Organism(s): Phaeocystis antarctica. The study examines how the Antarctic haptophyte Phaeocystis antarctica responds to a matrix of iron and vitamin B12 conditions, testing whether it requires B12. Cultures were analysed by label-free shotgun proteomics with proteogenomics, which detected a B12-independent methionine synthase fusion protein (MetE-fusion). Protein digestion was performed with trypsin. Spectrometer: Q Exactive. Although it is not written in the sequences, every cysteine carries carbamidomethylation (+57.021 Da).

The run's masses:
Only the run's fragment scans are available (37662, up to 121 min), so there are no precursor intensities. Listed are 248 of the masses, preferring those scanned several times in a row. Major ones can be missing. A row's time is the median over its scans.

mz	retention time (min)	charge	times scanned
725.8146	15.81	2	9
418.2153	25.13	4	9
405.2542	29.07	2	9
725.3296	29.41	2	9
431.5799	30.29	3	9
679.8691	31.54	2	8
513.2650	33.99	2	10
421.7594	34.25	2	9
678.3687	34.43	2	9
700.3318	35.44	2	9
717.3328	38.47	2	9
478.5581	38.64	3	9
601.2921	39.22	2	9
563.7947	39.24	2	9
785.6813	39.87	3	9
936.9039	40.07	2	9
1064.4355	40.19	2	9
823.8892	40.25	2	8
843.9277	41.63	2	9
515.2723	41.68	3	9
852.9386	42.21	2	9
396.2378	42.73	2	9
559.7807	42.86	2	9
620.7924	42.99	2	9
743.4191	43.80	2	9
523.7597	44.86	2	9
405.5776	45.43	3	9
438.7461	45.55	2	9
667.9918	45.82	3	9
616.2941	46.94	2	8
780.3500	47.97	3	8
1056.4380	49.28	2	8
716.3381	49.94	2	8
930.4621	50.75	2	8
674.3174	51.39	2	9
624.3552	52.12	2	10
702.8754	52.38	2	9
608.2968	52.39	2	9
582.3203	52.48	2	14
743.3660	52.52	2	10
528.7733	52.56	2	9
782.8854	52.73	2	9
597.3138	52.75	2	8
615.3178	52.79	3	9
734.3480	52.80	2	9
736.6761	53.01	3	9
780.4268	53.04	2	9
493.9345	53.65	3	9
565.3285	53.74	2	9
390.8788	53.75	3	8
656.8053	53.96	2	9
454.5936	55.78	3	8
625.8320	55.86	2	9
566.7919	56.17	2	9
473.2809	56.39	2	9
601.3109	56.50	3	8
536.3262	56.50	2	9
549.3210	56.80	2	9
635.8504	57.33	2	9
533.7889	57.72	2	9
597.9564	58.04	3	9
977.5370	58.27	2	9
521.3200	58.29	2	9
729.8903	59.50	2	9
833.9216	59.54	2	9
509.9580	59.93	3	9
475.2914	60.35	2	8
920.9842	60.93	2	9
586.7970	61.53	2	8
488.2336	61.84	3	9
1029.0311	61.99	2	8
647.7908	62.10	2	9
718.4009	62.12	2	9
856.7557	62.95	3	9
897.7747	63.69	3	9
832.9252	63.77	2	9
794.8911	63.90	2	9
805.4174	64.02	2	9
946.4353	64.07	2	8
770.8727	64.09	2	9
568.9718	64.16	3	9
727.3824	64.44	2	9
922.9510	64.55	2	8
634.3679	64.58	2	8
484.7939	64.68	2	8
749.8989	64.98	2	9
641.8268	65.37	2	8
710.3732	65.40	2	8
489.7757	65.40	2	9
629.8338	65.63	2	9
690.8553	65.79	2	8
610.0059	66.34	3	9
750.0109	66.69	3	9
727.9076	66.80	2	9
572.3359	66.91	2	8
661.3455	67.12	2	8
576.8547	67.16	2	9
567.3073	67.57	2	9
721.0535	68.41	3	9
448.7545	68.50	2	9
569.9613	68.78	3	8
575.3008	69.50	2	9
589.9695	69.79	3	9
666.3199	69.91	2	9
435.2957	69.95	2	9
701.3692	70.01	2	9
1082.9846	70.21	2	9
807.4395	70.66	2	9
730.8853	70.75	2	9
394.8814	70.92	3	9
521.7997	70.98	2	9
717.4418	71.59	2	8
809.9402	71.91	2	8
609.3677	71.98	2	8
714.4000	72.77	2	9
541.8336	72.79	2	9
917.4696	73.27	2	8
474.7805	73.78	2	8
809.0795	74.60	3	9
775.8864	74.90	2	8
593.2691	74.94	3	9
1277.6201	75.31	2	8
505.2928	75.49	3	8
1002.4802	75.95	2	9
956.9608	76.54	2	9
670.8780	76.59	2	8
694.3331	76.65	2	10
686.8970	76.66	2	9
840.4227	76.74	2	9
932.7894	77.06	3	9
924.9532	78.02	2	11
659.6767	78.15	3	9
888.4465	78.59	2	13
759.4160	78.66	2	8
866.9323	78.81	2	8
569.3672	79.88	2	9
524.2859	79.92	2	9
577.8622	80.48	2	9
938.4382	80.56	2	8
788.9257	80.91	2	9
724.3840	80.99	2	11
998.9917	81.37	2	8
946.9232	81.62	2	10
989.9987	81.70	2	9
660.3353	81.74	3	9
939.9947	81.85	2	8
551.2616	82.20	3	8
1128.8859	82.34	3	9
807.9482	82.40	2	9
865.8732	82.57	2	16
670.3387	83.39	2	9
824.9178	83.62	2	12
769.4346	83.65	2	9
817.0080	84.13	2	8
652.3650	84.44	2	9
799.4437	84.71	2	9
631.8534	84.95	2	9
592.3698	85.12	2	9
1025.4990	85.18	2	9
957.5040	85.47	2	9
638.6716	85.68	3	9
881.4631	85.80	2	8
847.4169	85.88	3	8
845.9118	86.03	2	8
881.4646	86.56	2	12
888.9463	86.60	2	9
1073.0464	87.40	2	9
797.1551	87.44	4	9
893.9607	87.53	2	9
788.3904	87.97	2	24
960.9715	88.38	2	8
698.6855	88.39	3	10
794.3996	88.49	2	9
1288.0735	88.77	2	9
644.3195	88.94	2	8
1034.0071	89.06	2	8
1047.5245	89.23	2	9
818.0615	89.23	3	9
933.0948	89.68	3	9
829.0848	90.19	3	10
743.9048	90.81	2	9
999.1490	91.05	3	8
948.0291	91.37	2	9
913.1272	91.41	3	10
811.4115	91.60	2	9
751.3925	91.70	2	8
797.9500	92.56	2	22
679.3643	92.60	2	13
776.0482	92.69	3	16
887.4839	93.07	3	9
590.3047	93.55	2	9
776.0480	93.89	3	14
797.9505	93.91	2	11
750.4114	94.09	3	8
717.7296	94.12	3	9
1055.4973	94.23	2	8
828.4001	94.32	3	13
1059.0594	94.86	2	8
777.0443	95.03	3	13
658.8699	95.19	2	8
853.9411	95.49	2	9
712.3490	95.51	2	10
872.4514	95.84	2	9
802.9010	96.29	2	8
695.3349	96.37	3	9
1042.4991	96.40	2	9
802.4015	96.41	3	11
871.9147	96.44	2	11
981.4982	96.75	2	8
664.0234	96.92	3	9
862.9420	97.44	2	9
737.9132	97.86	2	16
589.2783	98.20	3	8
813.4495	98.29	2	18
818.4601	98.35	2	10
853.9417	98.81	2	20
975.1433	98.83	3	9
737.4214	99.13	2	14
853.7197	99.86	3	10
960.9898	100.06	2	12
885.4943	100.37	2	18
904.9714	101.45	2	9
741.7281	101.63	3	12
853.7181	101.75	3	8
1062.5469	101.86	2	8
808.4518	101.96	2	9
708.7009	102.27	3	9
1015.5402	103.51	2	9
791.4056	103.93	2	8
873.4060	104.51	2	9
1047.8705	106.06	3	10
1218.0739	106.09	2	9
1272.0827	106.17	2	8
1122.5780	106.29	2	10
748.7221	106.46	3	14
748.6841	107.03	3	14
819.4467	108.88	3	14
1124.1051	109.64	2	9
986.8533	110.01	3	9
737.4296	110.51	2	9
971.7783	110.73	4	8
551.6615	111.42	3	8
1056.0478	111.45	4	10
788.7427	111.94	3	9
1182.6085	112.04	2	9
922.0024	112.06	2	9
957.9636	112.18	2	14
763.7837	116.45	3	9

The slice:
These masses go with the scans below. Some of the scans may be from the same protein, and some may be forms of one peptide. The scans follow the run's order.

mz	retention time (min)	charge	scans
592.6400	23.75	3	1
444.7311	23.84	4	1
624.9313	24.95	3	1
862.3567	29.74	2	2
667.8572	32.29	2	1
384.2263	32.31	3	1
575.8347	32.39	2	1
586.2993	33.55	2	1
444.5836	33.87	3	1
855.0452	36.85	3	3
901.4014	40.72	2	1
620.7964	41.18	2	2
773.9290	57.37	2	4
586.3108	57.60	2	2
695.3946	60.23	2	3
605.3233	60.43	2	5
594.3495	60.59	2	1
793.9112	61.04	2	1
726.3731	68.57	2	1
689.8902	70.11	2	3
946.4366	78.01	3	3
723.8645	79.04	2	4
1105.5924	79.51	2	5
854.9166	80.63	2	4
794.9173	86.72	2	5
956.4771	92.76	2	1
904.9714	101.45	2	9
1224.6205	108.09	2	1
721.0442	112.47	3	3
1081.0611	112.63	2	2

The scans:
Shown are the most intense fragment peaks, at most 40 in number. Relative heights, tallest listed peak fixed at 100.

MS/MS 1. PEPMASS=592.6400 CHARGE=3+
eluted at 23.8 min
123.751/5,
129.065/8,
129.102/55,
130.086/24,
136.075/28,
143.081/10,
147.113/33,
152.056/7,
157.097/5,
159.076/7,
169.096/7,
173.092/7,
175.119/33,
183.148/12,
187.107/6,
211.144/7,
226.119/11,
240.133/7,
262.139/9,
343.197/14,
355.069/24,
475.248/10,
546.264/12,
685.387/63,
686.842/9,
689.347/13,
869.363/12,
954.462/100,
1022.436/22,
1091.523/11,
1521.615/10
Peak annotations:
- y(1), 147.113
- y(2), 262.139
- y(5), 475.248
- y(7), 685.387
- y(7)^2, 343.197
- b(2), 159.076
- b(10), 954.462
- b(11), 1091.523
- b(11)^2, 546.264
- y(1)-H2O, 129.102
- y(1)-NH3, 130.086
- internal-AA, 143.081
- internal-PA, 169.096
- internal-AT, 173.092
- internal-PL-CO, 183.148
- internal-PL, 211.144
- internal-PAA, 240.133
Match: SATRPSPAADHPLAAADK
Probability correct: 0.90

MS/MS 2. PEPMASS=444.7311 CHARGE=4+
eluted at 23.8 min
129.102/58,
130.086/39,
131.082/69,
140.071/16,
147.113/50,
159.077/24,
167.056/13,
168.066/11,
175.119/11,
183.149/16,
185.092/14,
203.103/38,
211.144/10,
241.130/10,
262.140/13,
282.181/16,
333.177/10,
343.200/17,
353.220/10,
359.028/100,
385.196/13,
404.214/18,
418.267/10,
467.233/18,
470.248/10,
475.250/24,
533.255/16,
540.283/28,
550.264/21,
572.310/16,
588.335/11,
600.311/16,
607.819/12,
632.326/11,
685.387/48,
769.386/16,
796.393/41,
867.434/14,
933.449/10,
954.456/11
Same neutral mass as scan 1, in a different charge state and at about the same time. Shared peaks include scan 1's b(2), b(10), y(1), y(2), y(5), y(7) and y(7)^2.
Peak annotations:
- y(1), 147.113
- y(2), 262.140
- y(3), 333.177
- y(4), 404.214
- y(5), 475.250
- y(6), 588.335
- y(7), 685.387
- y(7)^2, 343.200
- y(11)^2, 540.283
- y(13)^2, 632.326
- b(2), 159.077
- b(6), 600.311
- b(10), 954.456
- y(1)-H2O, 129.102
- y(1)-NH3, 130.086
- a(2), 131.082
- internal-PL-CO, 183.149
- internal-PS, 185.092
- internal-PL, 211.144
- internal-PLA, 282.181
- internal-PLAA, 353.220
Match: SATRPSPAADHPLAAADK
Probability correct: 0.99

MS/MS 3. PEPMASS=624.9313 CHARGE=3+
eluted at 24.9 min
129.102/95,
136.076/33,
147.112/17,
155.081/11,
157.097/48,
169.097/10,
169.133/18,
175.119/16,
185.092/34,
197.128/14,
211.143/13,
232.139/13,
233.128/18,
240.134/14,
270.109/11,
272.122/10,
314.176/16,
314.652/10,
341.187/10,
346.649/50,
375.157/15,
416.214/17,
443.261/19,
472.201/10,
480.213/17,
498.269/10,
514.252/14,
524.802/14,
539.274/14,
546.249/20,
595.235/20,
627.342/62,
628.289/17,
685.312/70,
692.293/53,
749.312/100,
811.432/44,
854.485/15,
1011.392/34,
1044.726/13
Peak annotations:
- y(1), 147.112
- y(4), 480.213
- y(5), 595.235
- y(6), 692.293
- y(6)^2, 346.649
- y(7), 749.312
- y(7)^2, 375.157
- b(9), 1011.392
- y(1)-H2O, 129.102
- y(4)-CH4SO, 416.214
- y(6)-CH4SO, 628.289
- y(6)-CH4SO^2, 314.652
- y(7)-CH4SO, 685.312
- internal-GPD, 270.109
Match: FKDSEDSDSIGPDGM(ox)EK
Probability correct: 0.90

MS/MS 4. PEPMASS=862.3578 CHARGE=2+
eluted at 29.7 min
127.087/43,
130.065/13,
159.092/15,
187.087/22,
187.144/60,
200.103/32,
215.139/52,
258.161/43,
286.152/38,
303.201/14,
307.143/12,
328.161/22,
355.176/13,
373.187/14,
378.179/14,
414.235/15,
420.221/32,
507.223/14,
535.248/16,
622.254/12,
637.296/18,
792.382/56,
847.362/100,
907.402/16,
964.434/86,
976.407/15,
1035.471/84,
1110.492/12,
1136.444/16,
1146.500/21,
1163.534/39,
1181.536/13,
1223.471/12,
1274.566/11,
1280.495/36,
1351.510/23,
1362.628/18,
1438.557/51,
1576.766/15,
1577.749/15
Peak annotations:
- y(2), 307.143
- y(3), 378.179
- y(4), 507.223
- y(5), 622.254
- y(7), 847.362
- y(8), 976.407
- y(9), 1136.444
- y(10), 1223.471
- y(11), 1280.495
- y(12), 1351.510
- y(13), 1438.557
- b(2), 286.152
- b(3), 373.187
- b(3)-H2O, 355.176
- a(2), 258.161
- immonium W, 159.092
Match: VWSAGSCEPQDEACK
Probability correct: 0.99

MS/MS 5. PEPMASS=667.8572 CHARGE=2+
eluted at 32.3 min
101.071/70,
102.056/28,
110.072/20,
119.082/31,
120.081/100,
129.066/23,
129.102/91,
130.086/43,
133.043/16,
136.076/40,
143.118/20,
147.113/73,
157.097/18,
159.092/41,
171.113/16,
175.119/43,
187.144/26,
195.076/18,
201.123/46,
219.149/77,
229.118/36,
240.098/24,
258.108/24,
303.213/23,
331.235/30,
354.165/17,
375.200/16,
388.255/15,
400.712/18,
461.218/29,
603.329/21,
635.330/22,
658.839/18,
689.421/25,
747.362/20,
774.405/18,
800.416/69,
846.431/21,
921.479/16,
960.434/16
Peak annotations:
- y(1), 147.113
- y(3), 331.235
- y(7), 689.421
- b(2), 258.108
- y(1)-H2O, 129.102
- y(1)-NH3, 130.086
- b(2)-H2O, 240.098
- b(3)-NH3, 354.165
- a(1), 101.071
- parent-H2O^2, 658.839
- immonium E, 102.056
Match: QELM(ox)QSTAVAIK
Probability correct: 0.90

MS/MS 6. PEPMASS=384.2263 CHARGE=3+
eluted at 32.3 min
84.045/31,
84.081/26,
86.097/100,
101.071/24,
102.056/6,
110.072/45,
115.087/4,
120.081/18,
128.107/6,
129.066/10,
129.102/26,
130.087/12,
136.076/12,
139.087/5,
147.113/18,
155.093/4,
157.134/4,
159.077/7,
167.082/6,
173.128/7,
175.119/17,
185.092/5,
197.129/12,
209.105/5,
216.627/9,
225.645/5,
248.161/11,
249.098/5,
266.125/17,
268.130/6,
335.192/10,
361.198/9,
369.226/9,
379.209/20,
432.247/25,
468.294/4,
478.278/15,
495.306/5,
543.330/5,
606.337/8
Peak annotations:
- y(1), 147.113
- y(2), 248.161
- y(3), 335.192
- y(4), 432.247
- y(4)^2, 216.627
- b(2), 266.125
- b(3), 379.209
- b(4), 478.278
- b(5), 606.337
- y(1)-H2O, 129.102
- y(1)-NH3, 130.087
- b(2)-NH3, 249.098
- b(3)-H2O, 361.198
- internal-PS-H2O, 167.082
- internal-PS, 185.092
- immonium Q-NH3, 84.045
- immonium K-NH3, 84.081
- immonium L/I, 86.097
- immonium Q, 101.071
- immonium H, 110.072
Match: HQIVQIPSTK
Probability correct: 0.99

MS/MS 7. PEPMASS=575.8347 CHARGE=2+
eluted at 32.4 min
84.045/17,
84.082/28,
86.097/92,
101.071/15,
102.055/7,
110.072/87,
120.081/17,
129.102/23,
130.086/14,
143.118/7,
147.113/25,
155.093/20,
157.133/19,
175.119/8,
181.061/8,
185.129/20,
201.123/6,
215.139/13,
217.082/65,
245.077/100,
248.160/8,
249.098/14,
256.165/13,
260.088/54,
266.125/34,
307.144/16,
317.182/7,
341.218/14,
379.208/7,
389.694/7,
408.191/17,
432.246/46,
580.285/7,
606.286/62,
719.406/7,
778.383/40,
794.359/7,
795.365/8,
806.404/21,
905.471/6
The same neutral mass as scan 6, at another charge and at about the same time. Recurring here: scan 6's b(2), b(3), y(1), y(2) and y(4).
Peak annotations:
- y(1), 147.113
- y(2), 248.160
- y(4), 432.246
- b(2), 266.125
- b(3), 379.208
- y(1)-H2O, 129.102
- y(1)-NH3, 130.086
- y(3)-H2O, 317.182
- b(2)-NH3, 249.098
- internal-QIV, 341.218
- immonium Q-NH3, 84.045
- immonium K-NH3, 84.082
- immonium L/I, 86.097
- immonium Q, 101.071
- immonium H, 110.072
Match: HQIVQIPSTK
Probability correct: 0.99

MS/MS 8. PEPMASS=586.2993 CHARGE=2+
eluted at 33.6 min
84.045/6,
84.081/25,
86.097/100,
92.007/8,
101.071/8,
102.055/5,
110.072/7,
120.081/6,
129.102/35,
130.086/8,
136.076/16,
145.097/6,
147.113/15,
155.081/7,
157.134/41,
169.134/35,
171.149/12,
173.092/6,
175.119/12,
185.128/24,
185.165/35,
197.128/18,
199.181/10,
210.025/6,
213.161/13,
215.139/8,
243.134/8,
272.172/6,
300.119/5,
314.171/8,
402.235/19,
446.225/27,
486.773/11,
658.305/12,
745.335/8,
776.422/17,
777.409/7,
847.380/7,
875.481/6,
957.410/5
Peak annotations:
- y(1), 147.113
- y(4), 446.225
- y(6), 658.305
- y(7), 745.335
- b(2), 185.128
- b(3), 314.171
- y(1)-H2O, 129.102
- y(1)-NH3, 130.086
- a(2), 157.134
- internal-SPD, 300.119
- immonium E-H2O, 84.045
- immonium K-NH3, 84.081
- immonium L/I, 86.097
- immonium E, 102.055
Match: AIELSPDPSDK
Probability correct: 0.99

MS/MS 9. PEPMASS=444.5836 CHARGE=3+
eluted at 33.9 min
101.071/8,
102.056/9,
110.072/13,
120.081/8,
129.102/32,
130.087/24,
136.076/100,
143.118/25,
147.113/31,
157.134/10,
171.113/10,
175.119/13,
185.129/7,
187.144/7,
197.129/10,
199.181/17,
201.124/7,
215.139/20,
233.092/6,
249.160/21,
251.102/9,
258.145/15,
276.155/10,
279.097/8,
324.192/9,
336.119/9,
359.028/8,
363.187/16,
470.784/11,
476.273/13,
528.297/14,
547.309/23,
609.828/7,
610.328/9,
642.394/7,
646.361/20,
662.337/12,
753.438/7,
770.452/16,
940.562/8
Peak annotations:
- y(1), 147.113
- y(2), 276.155
- y(5), 642.394
- y(6), 770.452
- y(8), 940.562
- y(8)^2, 470.784
- y(9)^2, 528.297
- y(10)^2, 609.828
- y(1)-H2O, 129.102
- y(1)-NH3, 130.087
- y(2)-H2O, 258.145
- a(2), 249.160
- internal-GI-CO, 143.118
- internal-GI, 171.113
- internal-YD-CO, 251.102
- internal-YD, 279.097
- internal-YDG, 336.119
- immonium Q, 101.071
- immonium E, 102.056
- immonium Y, 136.076
- y(10)^2+i, 610.328
Match: IYDGIQRPLEK
Probability correct: 0.99

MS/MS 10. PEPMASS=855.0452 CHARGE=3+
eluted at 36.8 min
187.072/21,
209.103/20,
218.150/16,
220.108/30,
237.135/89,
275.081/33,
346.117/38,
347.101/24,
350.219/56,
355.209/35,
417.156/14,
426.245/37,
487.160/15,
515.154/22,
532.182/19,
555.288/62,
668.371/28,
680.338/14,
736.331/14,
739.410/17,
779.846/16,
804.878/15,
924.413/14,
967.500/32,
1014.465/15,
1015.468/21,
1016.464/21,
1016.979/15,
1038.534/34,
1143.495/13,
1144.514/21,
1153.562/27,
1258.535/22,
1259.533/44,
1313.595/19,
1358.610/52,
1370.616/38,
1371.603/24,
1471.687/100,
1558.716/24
Peak annotations:
- y(2), 218.150
- y(3), 355.209
- y(4), 426.245
- y(5), 555.288
- y(6), 668.371
- y(7), 739.410
- y(9), 967.500
- y(10), 1038.534
- y(11), 1153.562
- y(12), 1313.595
- y(13), 1370.616
- y(14)^2, 736.331
- y(15), 1558.716
- y(15)^2, 779.846
- y(18)^2, 924.413
- y(20)^2, 1016.464
- b(2), 187.072
- b(3), 347.101
- b(5), 532.182
- b(5)-NH3, 515.154
- internal-AH, 209.103
- internal-CN, 275.081
- internal-CNA, 346.117
- internal-CNAA, 417.156
Match: GECNAALTSTSTGCDANNAIEAHAK
Probability correct: 0.99

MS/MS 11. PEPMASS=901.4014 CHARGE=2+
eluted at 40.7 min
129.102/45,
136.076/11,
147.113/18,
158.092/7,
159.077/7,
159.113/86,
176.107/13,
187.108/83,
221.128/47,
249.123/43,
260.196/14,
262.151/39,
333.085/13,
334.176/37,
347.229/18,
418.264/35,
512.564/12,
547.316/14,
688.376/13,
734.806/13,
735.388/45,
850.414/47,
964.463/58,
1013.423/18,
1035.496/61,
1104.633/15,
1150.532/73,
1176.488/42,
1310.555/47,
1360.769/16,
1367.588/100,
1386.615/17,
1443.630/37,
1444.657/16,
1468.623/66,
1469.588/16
Peak annotations:
- y(1), 147.113
- y(2), 260.196
- y(3), 347.229
- y(4), 418.264
- y(7), 735.388
- y(8), 850.414
- y(9), 964.463
- y(10), 1035.496
- y(11), 1150.532
- y(12), 1310.555
- y(13), 1367.588
- y(14), 1468.623
- b(2), 187.108
- b(3), 334.176
- y(1)-H2O, 129.102
- a(2), 159.113
- internal-TG, 159.077
- internal-FT-CO, 221.128
- internal-FT, 249.123
- internal-GCD, 333.085
Match: SVFTGCDANDSTEASLK
Probability correct: 0.99

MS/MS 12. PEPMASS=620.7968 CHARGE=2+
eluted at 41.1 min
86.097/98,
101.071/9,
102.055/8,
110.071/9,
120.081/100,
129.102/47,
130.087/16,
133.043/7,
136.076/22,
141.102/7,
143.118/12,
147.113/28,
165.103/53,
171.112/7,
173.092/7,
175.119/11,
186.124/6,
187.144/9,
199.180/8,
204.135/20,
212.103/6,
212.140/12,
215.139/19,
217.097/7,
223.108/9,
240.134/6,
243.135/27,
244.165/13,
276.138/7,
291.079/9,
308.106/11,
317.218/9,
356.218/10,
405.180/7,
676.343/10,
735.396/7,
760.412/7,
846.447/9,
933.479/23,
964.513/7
Peak annotations:
- y(1), 147.113
- y(6), 676.343
- y(8), 846.447
- y(9), 933.479
- b(2), 308.106
- y(1)-H2O, 129.102
- y(1)-NH3, 130.087
- internal-GL-CO, 143.118
- internal-GL, 171.112
- immonium L/I, 86.097
- immonium F, 120.081
- immonium C(cam), 133.043
Match: FCSGLCNAALK
Probability correct: 0.90

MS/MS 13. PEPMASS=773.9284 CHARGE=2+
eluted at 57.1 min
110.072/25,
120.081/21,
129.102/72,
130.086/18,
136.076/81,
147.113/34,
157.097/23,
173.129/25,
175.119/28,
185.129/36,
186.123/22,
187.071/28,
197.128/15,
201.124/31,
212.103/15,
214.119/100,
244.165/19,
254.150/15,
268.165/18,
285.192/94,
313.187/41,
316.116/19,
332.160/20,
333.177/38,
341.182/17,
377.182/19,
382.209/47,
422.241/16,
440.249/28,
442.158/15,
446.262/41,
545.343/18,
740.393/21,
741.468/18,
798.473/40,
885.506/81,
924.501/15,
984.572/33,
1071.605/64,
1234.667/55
Peak annotations:
- y(1), 147.113
- y(3), 333.177
- y(4), 446.262
- y(8), 798.473
- y(9), 885.506
- y(10), 984.572
- y(11), 1071.605
- y(12), 1234.667
- b(2), 157.097
- b(3), 214.119
- b(4), 313.187
- y(1)-NH3, 130.086
- a(2), 129.102
- a(3), 186.123
- a(4), 285.192
- internal-IA, 185.129
- internal-AD, 187.071
- internal-PV, 197.128
- internal-GPV, 254.150
- internal-VSGP, 341.182
- internal-GGVY, 377.182
- immonium Y, 136.076
Match: VGGVYSVSGPVVIADK
Probability correct: 0.99

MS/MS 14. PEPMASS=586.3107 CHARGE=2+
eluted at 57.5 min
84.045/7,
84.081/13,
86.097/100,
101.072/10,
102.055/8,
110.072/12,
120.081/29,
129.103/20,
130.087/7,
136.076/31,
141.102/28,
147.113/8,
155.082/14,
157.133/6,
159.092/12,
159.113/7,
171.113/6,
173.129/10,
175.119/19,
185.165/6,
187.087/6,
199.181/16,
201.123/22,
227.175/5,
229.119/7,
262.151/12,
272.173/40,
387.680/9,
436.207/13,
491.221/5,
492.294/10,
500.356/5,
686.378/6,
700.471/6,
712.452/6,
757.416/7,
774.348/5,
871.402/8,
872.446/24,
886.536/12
Peak annotations:
- y(1), 175.119
- y(2), 272.173
- y(6), 686.378
- y(7), 757.416
- y(8), 872.446
- immonium E-H2O, 84.045
- immonium L/I, 86.097
- immonium E, 102.055
- immonium W, 159.092
Match: LWDAATLEPR
Probability correct: 0.99

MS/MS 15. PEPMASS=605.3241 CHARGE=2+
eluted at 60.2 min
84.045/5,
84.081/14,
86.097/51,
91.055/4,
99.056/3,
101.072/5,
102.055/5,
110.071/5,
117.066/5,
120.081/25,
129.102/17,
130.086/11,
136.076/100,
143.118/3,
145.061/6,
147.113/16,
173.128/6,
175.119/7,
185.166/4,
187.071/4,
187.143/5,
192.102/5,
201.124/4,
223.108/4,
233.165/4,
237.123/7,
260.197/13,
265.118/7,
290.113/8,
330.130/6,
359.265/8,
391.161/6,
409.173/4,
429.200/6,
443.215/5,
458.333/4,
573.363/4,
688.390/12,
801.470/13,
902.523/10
Peak annotations:
- y(1), 147.113
- y(2), 260.197
- y(3), 359.265
- y(4), 458.333
- y(5), 573.363
- y(6), 688.390
- y(7), 801.470
- y(8), 902.523
- b(2), 145.061
- b(4), 409.173
- y(1)-H2O, 129.102
- y(1)-NH3, 130.086
- b(3)-H2O, 290.113
- b(4)-H2O, 391.161
- a(2), 117.066
- internal-YT-CO, 237.123
- internal-YT, 265.118
- internal-DDV, 330.130
- internal-DDVV, 429.200
- internal-IDDV, 443.215
- immonium K-NH3, 84.081
- immonium L/I, 86.097
- immonium Y, 136.076
Match: GSYTIDDVVLK
Probability correct: 0.99

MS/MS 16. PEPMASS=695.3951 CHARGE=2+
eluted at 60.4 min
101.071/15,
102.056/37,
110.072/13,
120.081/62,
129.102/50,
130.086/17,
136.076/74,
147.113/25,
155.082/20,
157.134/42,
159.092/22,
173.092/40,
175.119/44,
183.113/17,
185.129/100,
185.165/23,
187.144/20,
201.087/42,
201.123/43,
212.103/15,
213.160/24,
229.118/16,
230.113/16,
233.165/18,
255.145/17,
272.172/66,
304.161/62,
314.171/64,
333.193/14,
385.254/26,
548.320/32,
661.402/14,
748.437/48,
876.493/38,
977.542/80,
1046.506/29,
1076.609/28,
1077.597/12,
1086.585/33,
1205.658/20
Peak annotations:
- y(1), 175.119
- y(2), 272.172
- y(3), 385.254
- y(4), 548.320
- y(5), 661.402
- y(6), 748.437
- y(7), 876.493
- y(8), 977.542
- y(9), 1076.609
- y(10), 1205.658
- b(2), 185.129
- b(3), 314.171
- y(2)-NH3, 255.145
- a(2), 157.134
- internal-AE-CO, 173.092
- internal-VT-H2O, 183.113
- internal-AE, 201.087
- internal-VT, 201.123
- internal-TQ-H2O, 212.103
- internal-EV, 229.118
- internal-TQ, 230.113
- immonium Q, 101.071
- immonium E, 102.056
- immonium Y, 136.076
Match: IAEVTQSIYIPR
Probability correct: 0.99

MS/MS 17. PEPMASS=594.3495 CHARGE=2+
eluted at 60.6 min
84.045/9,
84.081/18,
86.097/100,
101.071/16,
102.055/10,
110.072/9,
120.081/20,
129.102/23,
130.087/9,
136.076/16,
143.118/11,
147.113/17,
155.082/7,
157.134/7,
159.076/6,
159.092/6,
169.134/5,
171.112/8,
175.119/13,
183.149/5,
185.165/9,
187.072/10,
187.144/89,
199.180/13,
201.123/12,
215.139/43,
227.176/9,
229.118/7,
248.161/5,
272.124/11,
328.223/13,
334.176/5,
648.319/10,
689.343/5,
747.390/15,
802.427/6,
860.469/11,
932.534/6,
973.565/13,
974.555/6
Peak annotations:
- y(1), 147.113
- y(2), 248.161
- y(6), 648.319
- y(7), 747.390
- y(8), 860.469
- y(9), 973.565
- b(2), 215.139
- b(3), 328.223
- y(1)-H2O, 129.102
- y(1)-NH3, 130.087
- a(2), 187.144
- internal-IL-CO, 199.180
- internal-VE-CO, 201.123
- internal-IL, 227.176
- internal-VE, 229.118
- internal-EAA, 272.124
- immonium E-H2O, 84.045
- immonium K-NH3, 84.081
- immonium L/I, 86.097
- immonium E, 102.055
Match: TILLVEEAATK
Probability correct: 0.99

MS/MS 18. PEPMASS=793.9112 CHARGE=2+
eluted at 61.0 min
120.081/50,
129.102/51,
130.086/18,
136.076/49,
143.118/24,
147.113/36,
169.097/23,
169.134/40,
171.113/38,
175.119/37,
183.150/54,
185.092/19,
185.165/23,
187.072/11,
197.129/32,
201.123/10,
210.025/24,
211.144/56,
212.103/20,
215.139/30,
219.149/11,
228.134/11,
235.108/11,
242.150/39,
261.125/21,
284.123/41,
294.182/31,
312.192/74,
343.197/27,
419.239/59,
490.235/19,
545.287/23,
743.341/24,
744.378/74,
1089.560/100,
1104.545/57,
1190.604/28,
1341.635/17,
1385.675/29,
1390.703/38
Peak annotations:
- y(1), 147.113
- y(10), 1089.560
- y(10)^2, 545.287
- y(11), 1190.604
- b(2), 187.072
- b(3), 284.123
- y(1)-H2O, 129.102
- y(1)-NH3, 130.086
Match: DAPLTPETCAALLSK
Probability correct: 0.90

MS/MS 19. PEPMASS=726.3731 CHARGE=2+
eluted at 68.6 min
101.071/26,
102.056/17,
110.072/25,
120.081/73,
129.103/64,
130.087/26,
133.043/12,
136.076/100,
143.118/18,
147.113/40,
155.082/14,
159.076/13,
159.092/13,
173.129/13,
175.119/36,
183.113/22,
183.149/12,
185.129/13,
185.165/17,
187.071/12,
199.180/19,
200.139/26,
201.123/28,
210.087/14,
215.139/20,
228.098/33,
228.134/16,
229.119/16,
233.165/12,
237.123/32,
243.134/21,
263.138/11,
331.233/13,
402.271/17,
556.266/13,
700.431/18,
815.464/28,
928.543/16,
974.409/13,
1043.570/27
Peak annotations:
- y(1), 147.113
- y(3), 331.233
- y(4), 402.271
- y(7), 700.431
- y(8), 815.464
- y(9), 928.543
- y(10), 1043.570
- y(1)-H2O, 129.103
- y(1)-NH3, 130.087
- b(3)-H2O, 228.098
- immonium Y, 136.076
Match: GSTYDLDANLAALK
Probability correct: 0.99

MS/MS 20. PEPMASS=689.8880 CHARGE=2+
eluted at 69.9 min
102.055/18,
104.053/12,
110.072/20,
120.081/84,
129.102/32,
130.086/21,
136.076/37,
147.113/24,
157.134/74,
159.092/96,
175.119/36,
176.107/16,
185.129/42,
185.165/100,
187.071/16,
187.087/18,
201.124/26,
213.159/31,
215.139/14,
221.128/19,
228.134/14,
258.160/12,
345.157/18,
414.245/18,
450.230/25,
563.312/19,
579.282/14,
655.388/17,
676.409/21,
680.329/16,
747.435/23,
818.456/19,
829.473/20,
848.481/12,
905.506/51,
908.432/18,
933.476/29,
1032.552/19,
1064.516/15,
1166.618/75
Peak annotations:
- y(1), 175.119
- y(4), 450.230
- y(5), 563.312
- y(7), 747.435
- y(8), 848.481
- y(9), 905.506
- y(12), 1166.618
- b(2), 213.159
- a(2), 185.165
- internal-LGG, 228.134
- immonium F, 120.081
Match: VLGGFGTAIISTSR
Probability correct: 0.99

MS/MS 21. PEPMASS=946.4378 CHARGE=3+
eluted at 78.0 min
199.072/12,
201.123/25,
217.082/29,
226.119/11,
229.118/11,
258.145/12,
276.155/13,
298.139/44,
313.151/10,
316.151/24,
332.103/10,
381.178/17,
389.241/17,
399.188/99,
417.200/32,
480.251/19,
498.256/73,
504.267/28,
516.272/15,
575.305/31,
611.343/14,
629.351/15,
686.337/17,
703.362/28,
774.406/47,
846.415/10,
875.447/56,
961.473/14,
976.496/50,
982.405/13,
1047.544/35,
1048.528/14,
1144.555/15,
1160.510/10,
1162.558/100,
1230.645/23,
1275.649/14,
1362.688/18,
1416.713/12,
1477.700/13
Peak annotations:
- y(2), 276.155
- y(3), 389.241
- y(4), 504.267
- y(5), 575.305
- y(6), 703.362
- y(7), 774.406
- y(8), 875.447
- y(9), 976.496
- y(10), 1047.544
- y(11), 1162.558
- y(12), 1275.649
- y(13), 1362.688
- y(14), 1477.700
- b(2), 217.082
- b(3), 316.151
- b(4), 417.200
- b(5), 516.272
- b(6), 629.351
- y(2)-H2O, 258.145
- y(6)-NH3, 686.337
- y(11)-H2O, 1144.555
- b(2)-H2O, 199.072
- b(3)-H2O, 298.139
- b(4)-H2O, 399.188
- b(5)-H2O, 498.256
- b(6)-H2O, 611.343
- internal-TV, 201.123
- internal-ID, 229.118
- internal-CNG, 332.103
Match: DTVTVLCNGAEEADSIDATTAQADLEK
Probability correct: 0.99

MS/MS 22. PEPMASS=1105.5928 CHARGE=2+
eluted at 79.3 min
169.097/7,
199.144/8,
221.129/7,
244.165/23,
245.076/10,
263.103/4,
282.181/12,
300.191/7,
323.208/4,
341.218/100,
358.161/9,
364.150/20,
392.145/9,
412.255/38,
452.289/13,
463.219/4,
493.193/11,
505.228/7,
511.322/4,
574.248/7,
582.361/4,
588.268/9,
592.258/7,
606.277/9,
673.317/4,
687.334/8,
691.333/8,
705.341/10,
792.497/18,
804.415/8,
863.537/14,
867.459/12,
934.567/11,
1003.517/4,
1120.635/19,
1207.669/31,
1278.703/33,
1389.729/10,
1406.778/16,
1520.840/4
Peak annotations:
- y(2), 244.165
- y(3), 341.218
- y(4), 412.255
- y(5), 511.322
- y(6), 582.361
- y(8), 792.497
- y(9), 863.537
- y(10), 934.567
- y(12), 1120.635
- y(13), 1207.669
- y(14), 1278.703
- b(2), 199.144
- b(3), 300.191
- b(6), 691.333
- b(7), 804.415
- b(9), 1003.517
- y(3)-H2O, 323.208
- y(15)-NH3, 1389.729
- b(3)-H2O, 282.181
- b(6)-H2O, 673.317
- internal-AP, 169.097
- internal-DE, 245.076
- internal-FD, 263.103
- internal-DEL, 358.161
- internal-TFD, 364.150
- internal-FDE, 392.145
- internal-PLAVA, 452.289
- internal-VTFD, 463.219
- internal-TFDE, 493.193
- internal-FDEL, 505.228
Match: VVTFDELQASGEAAPLAVAPPK
Probability correct: 0.99

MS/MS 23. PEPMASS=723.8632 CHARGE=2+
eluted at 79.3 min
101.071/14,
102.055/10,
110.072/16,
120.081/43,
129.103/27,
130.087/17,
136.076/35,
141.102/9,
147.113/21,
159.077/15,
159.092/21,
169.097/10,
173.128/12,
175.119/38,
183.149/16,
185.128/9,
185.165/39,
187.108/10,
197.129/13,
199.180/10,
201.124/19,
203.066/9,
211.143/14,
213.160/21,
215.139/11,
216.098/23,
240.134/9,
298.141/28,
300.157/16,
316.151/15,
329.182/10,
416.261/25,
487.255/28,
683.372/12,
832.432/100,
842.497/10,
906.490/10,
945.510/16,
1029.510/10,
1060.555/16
Peak annotations:
- y(1), 175.119
- y(4), 416.261
- y(8), 832.432
- y(9), 945.510
- y(10), 1060.555
- b(2), 203.066
- b(3), 316.151
- b(3)-H2O, 298.141
- internal-LAD, 300.157
- immonium F, 120.081
Match: DSLADLPGFDAAVR
Probability correct: 0.99

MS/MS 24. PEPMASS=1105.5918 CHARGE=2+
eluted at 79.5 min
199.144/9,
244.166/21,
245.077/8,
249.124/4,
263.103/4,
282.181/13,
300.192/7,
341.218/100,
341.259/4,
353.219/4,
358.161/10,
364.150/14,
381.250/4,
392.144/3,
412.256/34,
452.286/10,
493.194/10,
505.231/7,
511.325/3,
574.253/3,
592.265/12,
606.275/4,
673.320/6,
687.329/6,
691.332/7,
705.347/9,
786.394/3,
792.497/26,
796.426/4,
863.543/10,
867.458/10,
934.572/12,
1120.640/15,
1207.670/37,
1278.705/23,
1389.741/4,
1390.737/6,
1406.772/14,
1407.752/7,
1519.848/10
The same precursor as scan 22 and at about the same time. Recurring here: that scan's y(4), y(5), y(8), y(9), y(10), y(12), y(13) and y(14).
Peak annotations:
- y(2), 244.166
- y(3), 341.218
- y(4), 412.256
- y(5), 511.325
- y(8), 792.497
- y(9), 863.543
- y(10), 934.572
- y(12), 1120.640
- y(13), 1207.670
- y(14), 1278.705
- y(15), 1406.772
- y(16), 1519.848
- b(2), 199.144
- b(3), 300.192
- b(6), 691.332
- y(15)-NH3, 1389.741
- b(3)-H2O, 282.181
- b(6)-H2O, 673.320
- internal-DE, 245.077
- internal-TF, 249.124
- internal-FD, 263.103
- internal-AAPL, 353.219
- internal-DEL, 358.161
- internal-TFD, 364.150
- internal-PLAV, 381.250
- internal-FDE, 392.144
- internal-PLAVA, 452.286
- internal-TFDE, 493.194
- internal-FDEL, 505.231
- y(15)-NH3+i, 1390.737
Match: VVTFDELQASGEAAPLAVAPPK
Probability correct: 0.99

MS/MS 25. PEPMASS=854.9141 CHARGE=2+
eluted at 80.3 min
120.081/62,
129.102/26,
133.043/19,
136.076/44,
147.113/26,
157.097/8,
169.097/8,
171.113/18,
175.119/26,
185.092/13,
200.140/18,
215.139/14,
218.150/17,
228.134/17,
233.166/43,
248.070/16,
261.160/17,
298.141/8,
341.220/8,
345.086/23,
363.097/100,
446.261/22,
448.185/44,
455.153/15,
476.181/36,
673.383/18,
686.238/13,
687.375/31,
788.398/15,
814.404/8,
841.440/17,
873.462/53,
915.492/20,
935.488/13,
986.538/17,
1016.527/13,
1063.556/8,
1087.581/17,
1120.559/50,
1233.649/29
Peak annotations:
- y(1), 147.113
- y(2), 218.150
- y(4), 446.261
- y(7), 673.383
- y(9), 935.488
- y(12), 1120.559
- y(13), 1233.649
- b(2), 248.070
- b(3), 363.097
- b(4), 476.181
- y(1)-H2O, 129.102
- y(2)-H2O, 200.140
- b(3)-H2O, 345.086
- a(1), 133.043
- a(4), 448.185
- internal-IG, 171.113
- internal-IGG, 228.134
- internal-IIGG, 341.220
- immonium F, 120.081
Match: CSDIIGGAFDGAVLDAK
Probability correct: 0.99

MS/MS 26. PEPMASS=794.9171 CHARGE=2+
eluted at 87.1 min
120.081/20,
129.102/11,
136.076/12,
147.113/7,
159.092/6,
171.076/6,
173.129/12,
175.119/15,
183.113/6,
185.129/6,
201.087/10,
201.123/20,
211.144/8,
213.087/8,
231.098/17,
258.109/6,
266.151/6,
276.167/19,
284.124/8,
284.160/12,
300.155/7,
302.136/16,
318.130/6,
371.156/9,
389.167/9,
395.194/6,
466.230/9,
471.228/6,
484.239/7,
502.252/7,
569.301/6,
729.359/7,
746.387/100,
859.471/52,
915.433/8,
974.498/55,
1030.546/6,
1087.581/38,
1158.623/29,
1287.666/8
Peak annotations:
- y(1), 147.113
- y(10), 1030.546
- b(2), 201.123
- y(1)-H2O, 129.102
- b(2)-H2O, 183.113
- a(2), 173.129
- immonium W, 159.092
Match: SIATWDADAVLLDAK
Probability correct: 0.60
Other contenders: other [0.40]

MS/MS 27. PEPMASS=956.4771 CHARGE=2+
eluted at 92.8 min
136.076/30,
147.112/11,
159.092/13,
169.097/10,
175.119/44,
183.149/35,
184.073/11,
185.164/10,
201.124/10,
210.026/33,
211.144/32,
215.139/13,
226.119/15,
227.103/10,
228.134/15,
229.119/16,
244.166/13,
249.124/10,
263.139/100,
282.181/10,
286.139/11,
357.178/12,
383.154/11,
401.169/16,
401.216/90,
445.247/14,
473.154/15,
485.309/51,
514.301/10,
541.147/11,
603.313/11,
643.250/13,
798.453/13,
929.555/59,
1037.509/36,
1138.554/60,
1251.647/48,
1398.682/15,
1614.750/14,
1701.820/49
Peak annotations:
- y(1), 175.119
- y(3), 401.216
- y(4), 514.301
- y(8), 1037.509
- y(9), 1138.554
- y(10), 1251.647
- y(14), 1701.820
- b(2), 211.144
- b(12), 1398.682
- a(2), 183.149
- internal-LT, 215.139
- internal-PE, 227.103
- internal-PST, 286.139
- internal-PSTD, 401.169
- immonium Y, 136.076
Match: LPSTDFLTCSYLIPER
Probability correct: 0.90

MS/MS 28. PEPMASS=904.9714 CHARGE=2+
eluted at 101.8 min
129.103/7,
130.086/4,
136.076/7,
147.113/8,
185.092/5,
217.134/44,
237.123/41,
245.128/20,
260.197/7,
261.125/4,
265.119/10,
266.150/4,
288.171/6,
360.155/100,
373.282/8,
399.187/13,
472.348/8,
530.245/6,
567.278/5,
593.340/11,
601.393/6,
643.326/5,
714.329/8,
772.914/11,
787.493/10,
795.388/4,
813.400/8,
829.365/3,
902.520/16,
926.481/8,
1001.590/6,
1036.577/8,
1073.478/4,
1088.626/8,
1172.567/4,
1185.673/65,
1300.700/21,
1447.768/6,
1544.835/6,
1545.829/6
Peak annotations: no assignments
Match: not identified

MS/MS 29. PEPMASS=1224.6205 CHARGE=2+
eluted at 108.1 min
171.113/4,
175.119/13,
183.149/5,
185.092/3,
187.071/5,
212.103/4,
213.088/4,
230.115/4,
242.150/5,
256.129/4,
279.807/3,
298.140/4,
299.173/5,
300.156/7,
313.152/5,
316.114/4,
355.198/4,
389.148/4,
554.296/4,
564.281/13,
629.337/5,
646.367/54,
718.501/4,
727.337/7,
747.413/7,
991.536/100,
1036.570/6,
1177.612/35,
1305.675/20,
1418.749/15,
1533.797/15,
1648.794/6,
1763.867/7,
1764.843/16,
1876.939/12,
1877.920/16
Peak annotations:
- y(1), 175.119
- y(5), 646.367
- y(6), 747.413
- y(8), 991.536
- y(9), 1177.612
- y(10), 1305.675
- y(11), 1418.749
- y(12), 1533.797
- y(13), 1648.794
- y(14), 1763.867
- y(15), 1876.939
- b(2), 171.113
- b(3), 299.173
- y(5)-NH3, 629.337
- b(6)-H2O, 554.296
- internal-QT-H2O, 212.103
- internal-QT, 230.115
- internal-IQ, 242.150
- internal-ALD, 300.156
Match: GIQTTALDDDIQWPFTPLNFR
Probability correct: 0.99

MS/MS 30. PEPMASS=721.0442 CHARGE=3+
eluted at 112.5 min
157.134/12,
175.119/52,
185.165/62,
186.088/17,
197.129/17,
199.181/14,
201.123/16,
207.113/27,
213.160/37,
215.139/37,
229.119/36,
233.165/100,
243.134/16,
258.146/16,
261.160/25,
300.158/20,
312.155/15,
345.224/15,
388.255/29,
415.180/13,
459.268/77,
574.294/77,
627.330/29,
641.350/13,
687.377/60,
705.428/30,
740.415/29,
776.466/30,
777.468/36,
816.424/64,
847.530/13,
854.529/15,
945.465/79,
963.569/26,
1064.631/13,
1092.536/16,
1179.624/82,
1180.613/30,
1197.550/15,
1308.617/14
Peak annotations:
- y(1), 175.119
- y(3), 345.224
- y(4), 459.268
- y(5), 574.294
- y(6), 687.377
- y(7), 816.424
- y(8), 945.465
- y(9), 1092.536
- y(11), 1308.617
- b(2), 213.160
- b(6), 627.330
- b(7), 740.415
- a(2), 185.165
- internal-LD-CO, 201.123
- internal-IE-CO, 215.139
- internal-LD, 229.119
- internal-IE, 243.134
- internal-LDEG, 415.180
Match: VLLDEGLIESFEELDNGLR
Probability correct: 0.99

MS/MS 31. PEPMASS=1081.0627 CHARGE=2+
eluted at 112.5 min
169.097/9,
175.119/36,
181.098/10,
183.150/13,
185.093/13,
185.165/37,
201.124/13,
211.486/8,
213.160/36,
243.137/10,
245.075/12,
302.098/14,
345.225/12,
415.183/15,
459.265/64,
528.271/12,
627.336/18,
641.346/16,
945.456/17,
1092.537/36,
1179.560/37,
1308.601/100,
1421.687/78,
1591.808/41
The same neutral mass as scan 30, in a different charge state and at about the same time. Shared peaks include that scan's b(2), b(6), y(1), y(3), y(4), y(8), y(9) and y(11).
Peak annotations:
- y(1), 175.119
- y(3), 345.225
- y(4), 459.265
- y(8), 945.456
- y(9), 1092.537
- y(10), 1179.560
- y(11), 1308.601
- y(12), 1421.687
- y(14), 1591.808
- b(2), 213.160
- b(6), 627.336
- a(2), 185.165
- internal-DE, 245.075
- internal-DEG, 302.098
- internal-LDEG, 415.183
Match: VLLDEGLIESFEELDNGLR
Probability correct: 0.99

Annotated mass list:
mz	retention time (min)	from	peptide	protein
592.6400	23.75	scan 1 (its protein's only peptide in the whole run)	SATRPSPAADHPLAAADK	RRM domain-containing protein (A0A7S0EIV0) (rests on one peptide)
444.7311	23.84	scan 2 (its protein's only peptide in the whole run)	SATRPSPAADHPLAAADK	RRM domain-containing protein (A0A7S0EIV0) (rests on one peptide)
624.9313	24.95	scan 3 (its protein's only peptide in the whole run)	FKDSEDSDSIGPDGM(ox)EK	Defective in cullin neddylation protein (A0A7S0EY19) (rests on one peptide)
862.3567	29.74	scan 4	VWSAGSCEPQDEACK	Anaphase-promoting complex subunit 4 WD40 domain-containing protein (A0A7S0E4G5)
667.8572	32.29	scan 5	QELM(ox)QSTAVAIK	50S ribosomal protein L10 (A0A7S0HIH1)
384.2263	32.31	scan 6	HQIVQIPSTK	rps8
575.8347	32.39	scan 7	HQIVQIPSTK	rps8
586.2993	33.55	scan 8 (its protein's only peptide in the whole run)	AIELSPDPSDK	Mitochondrial import receptor subunit TOM70 (A0A7S0E8Y1) (rests on one peptide)
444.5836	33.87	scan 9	IYDGIQRPLEK	H(+)-transporting two-sector ATPase (A0A7S0HS40)
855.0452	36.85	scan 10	GECNAALTSTSTGCDANNAIEAHAK	Uncharacterized protein (A0A7S0E964)
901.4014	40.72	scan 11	SVFTGCDANDSTEASLK	Uncharacterized protein (A0A7S0E964)
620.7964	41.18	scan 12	FCSGLCNAALK	Uncharacterized protein (A0A7S0E964)
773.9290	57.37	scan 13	VGGVYSVSGPVVIADK	H(+)-transporting two-sector ATPase (A0A7S0HS40)
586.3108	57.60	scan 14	LWDAATLEPR	Anaphase-promoting complex subunit 4 WD40 domain-containing protein (A0A7S0E4G5)
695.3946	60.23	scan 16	IAEVTQSIYIPR	H(+)-transporting two-sector ATPase (A0A7S0HS40)
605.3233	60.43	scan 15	GSYTIDDVVLK	H(+)-transporting two-sector ATPase (A0A7S0HS40)
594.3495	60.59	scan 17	TILLVEEAATK	atpE
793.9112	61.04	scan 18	DAPLTPETCAALLSK	PCI domain-containing protein (A0A7S0HSW3)
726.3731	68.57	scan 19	GSTYDLDANLAALK	PCI domain-containing protein (A0A7S0HSW3)
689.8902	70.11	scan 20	VLGGFGTAIISTSR	rps8
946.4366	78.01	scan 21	DTVTVLCNGAEEADSIDATTAQADLEK	atpE
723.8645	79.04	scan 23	DSLADLPGFDAAVR	PCI domain-containing protein (A0A7S0HSW3)
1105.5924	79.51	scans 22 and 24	VVTFDELQASGEAAPLAVAPPK	AMP-dependent synthetase/ligase domain-containing protein (A0A7S0HFZ1)
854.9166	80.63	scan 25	CSDIIGGAFDGAVLDAK	50S ribosomal protein L10 (A0A7S0HIH1)
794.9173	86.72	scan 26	SIATWDADAVLLDAK (uncertain)	Anaphase-promoting complex subunit 4 WD40 domain-containing protein (A0A7S0E4G5), if the peptide is right
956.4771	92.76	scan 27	LPSTDFLTCSYLIPER	PCI domain-containing protein (A0A7S0HSW3)
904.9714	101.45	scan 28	unknown	-
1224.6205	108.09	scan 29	GIQTTALDDDIQWPFTPLNFR	H(+)-transporting two-sector ATPase (A0A7S0HS40)
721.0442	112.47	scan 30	VLLDEGLIESFEELDNGLR	rps8
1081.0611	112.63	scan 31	VLLDEGLIESFEELDNGLR	rps8

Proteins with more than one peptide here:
- Scans 4 and 14: 2 peptides of Anaphase-promoting complex subunit 4 WD40 domain-containing protein (PANT1444_LOCUS3719, A0A7S0E4G5). These scans cover residues 238-247 and 285-299 of its 531 residues. Scan 26 may belong here too.
- Scans 5 and 25: 2 peptides of 50S ribosomal protein L10 (PANT1444_LOCUS6068, A0A7S0HIH1). These scans cover residues 172-188 and 200-211 of its 256 residues.
- Scans 6, 7, 20, 30 and 31: 3 peptides of Ribosomal protein S8 (rps8, G9FI74). These scans cover residues 21-30, 38-56 and 97-110 of its 132 residues.
- Scans 9, 13, 15, 16 and 29: 5 peptides of H(+)-transporting two-sector ATPase (PANT1444_LOCUS12218, A0A7S0HS40). These scans cover residues 4-19, 84-127 and 168-178 of its 600 residues.
- Scans 10, 11 and 12: 3 peptides of Uncharacterized protein (PANT1444_LOCUS5623, A0A7S0E964). These scans cover residues 174-184, 256-272 and 341-365 of its 479 residues.
- Scans 17 and 21: 2 peptides of ATP synthase CF1 epsilon subunit (atpE, G9FI97). These scans cover residues 72-109 of its 132 residues.
- Scans 18, 19, 23 and 27: 4 peptides of PCI domain-containing protein (PANT1444_LOCUS14966, A0A7S0HSW3). These scans cover residues 15-29, 50-63, 88-103 and 138-151 of its 231 residues.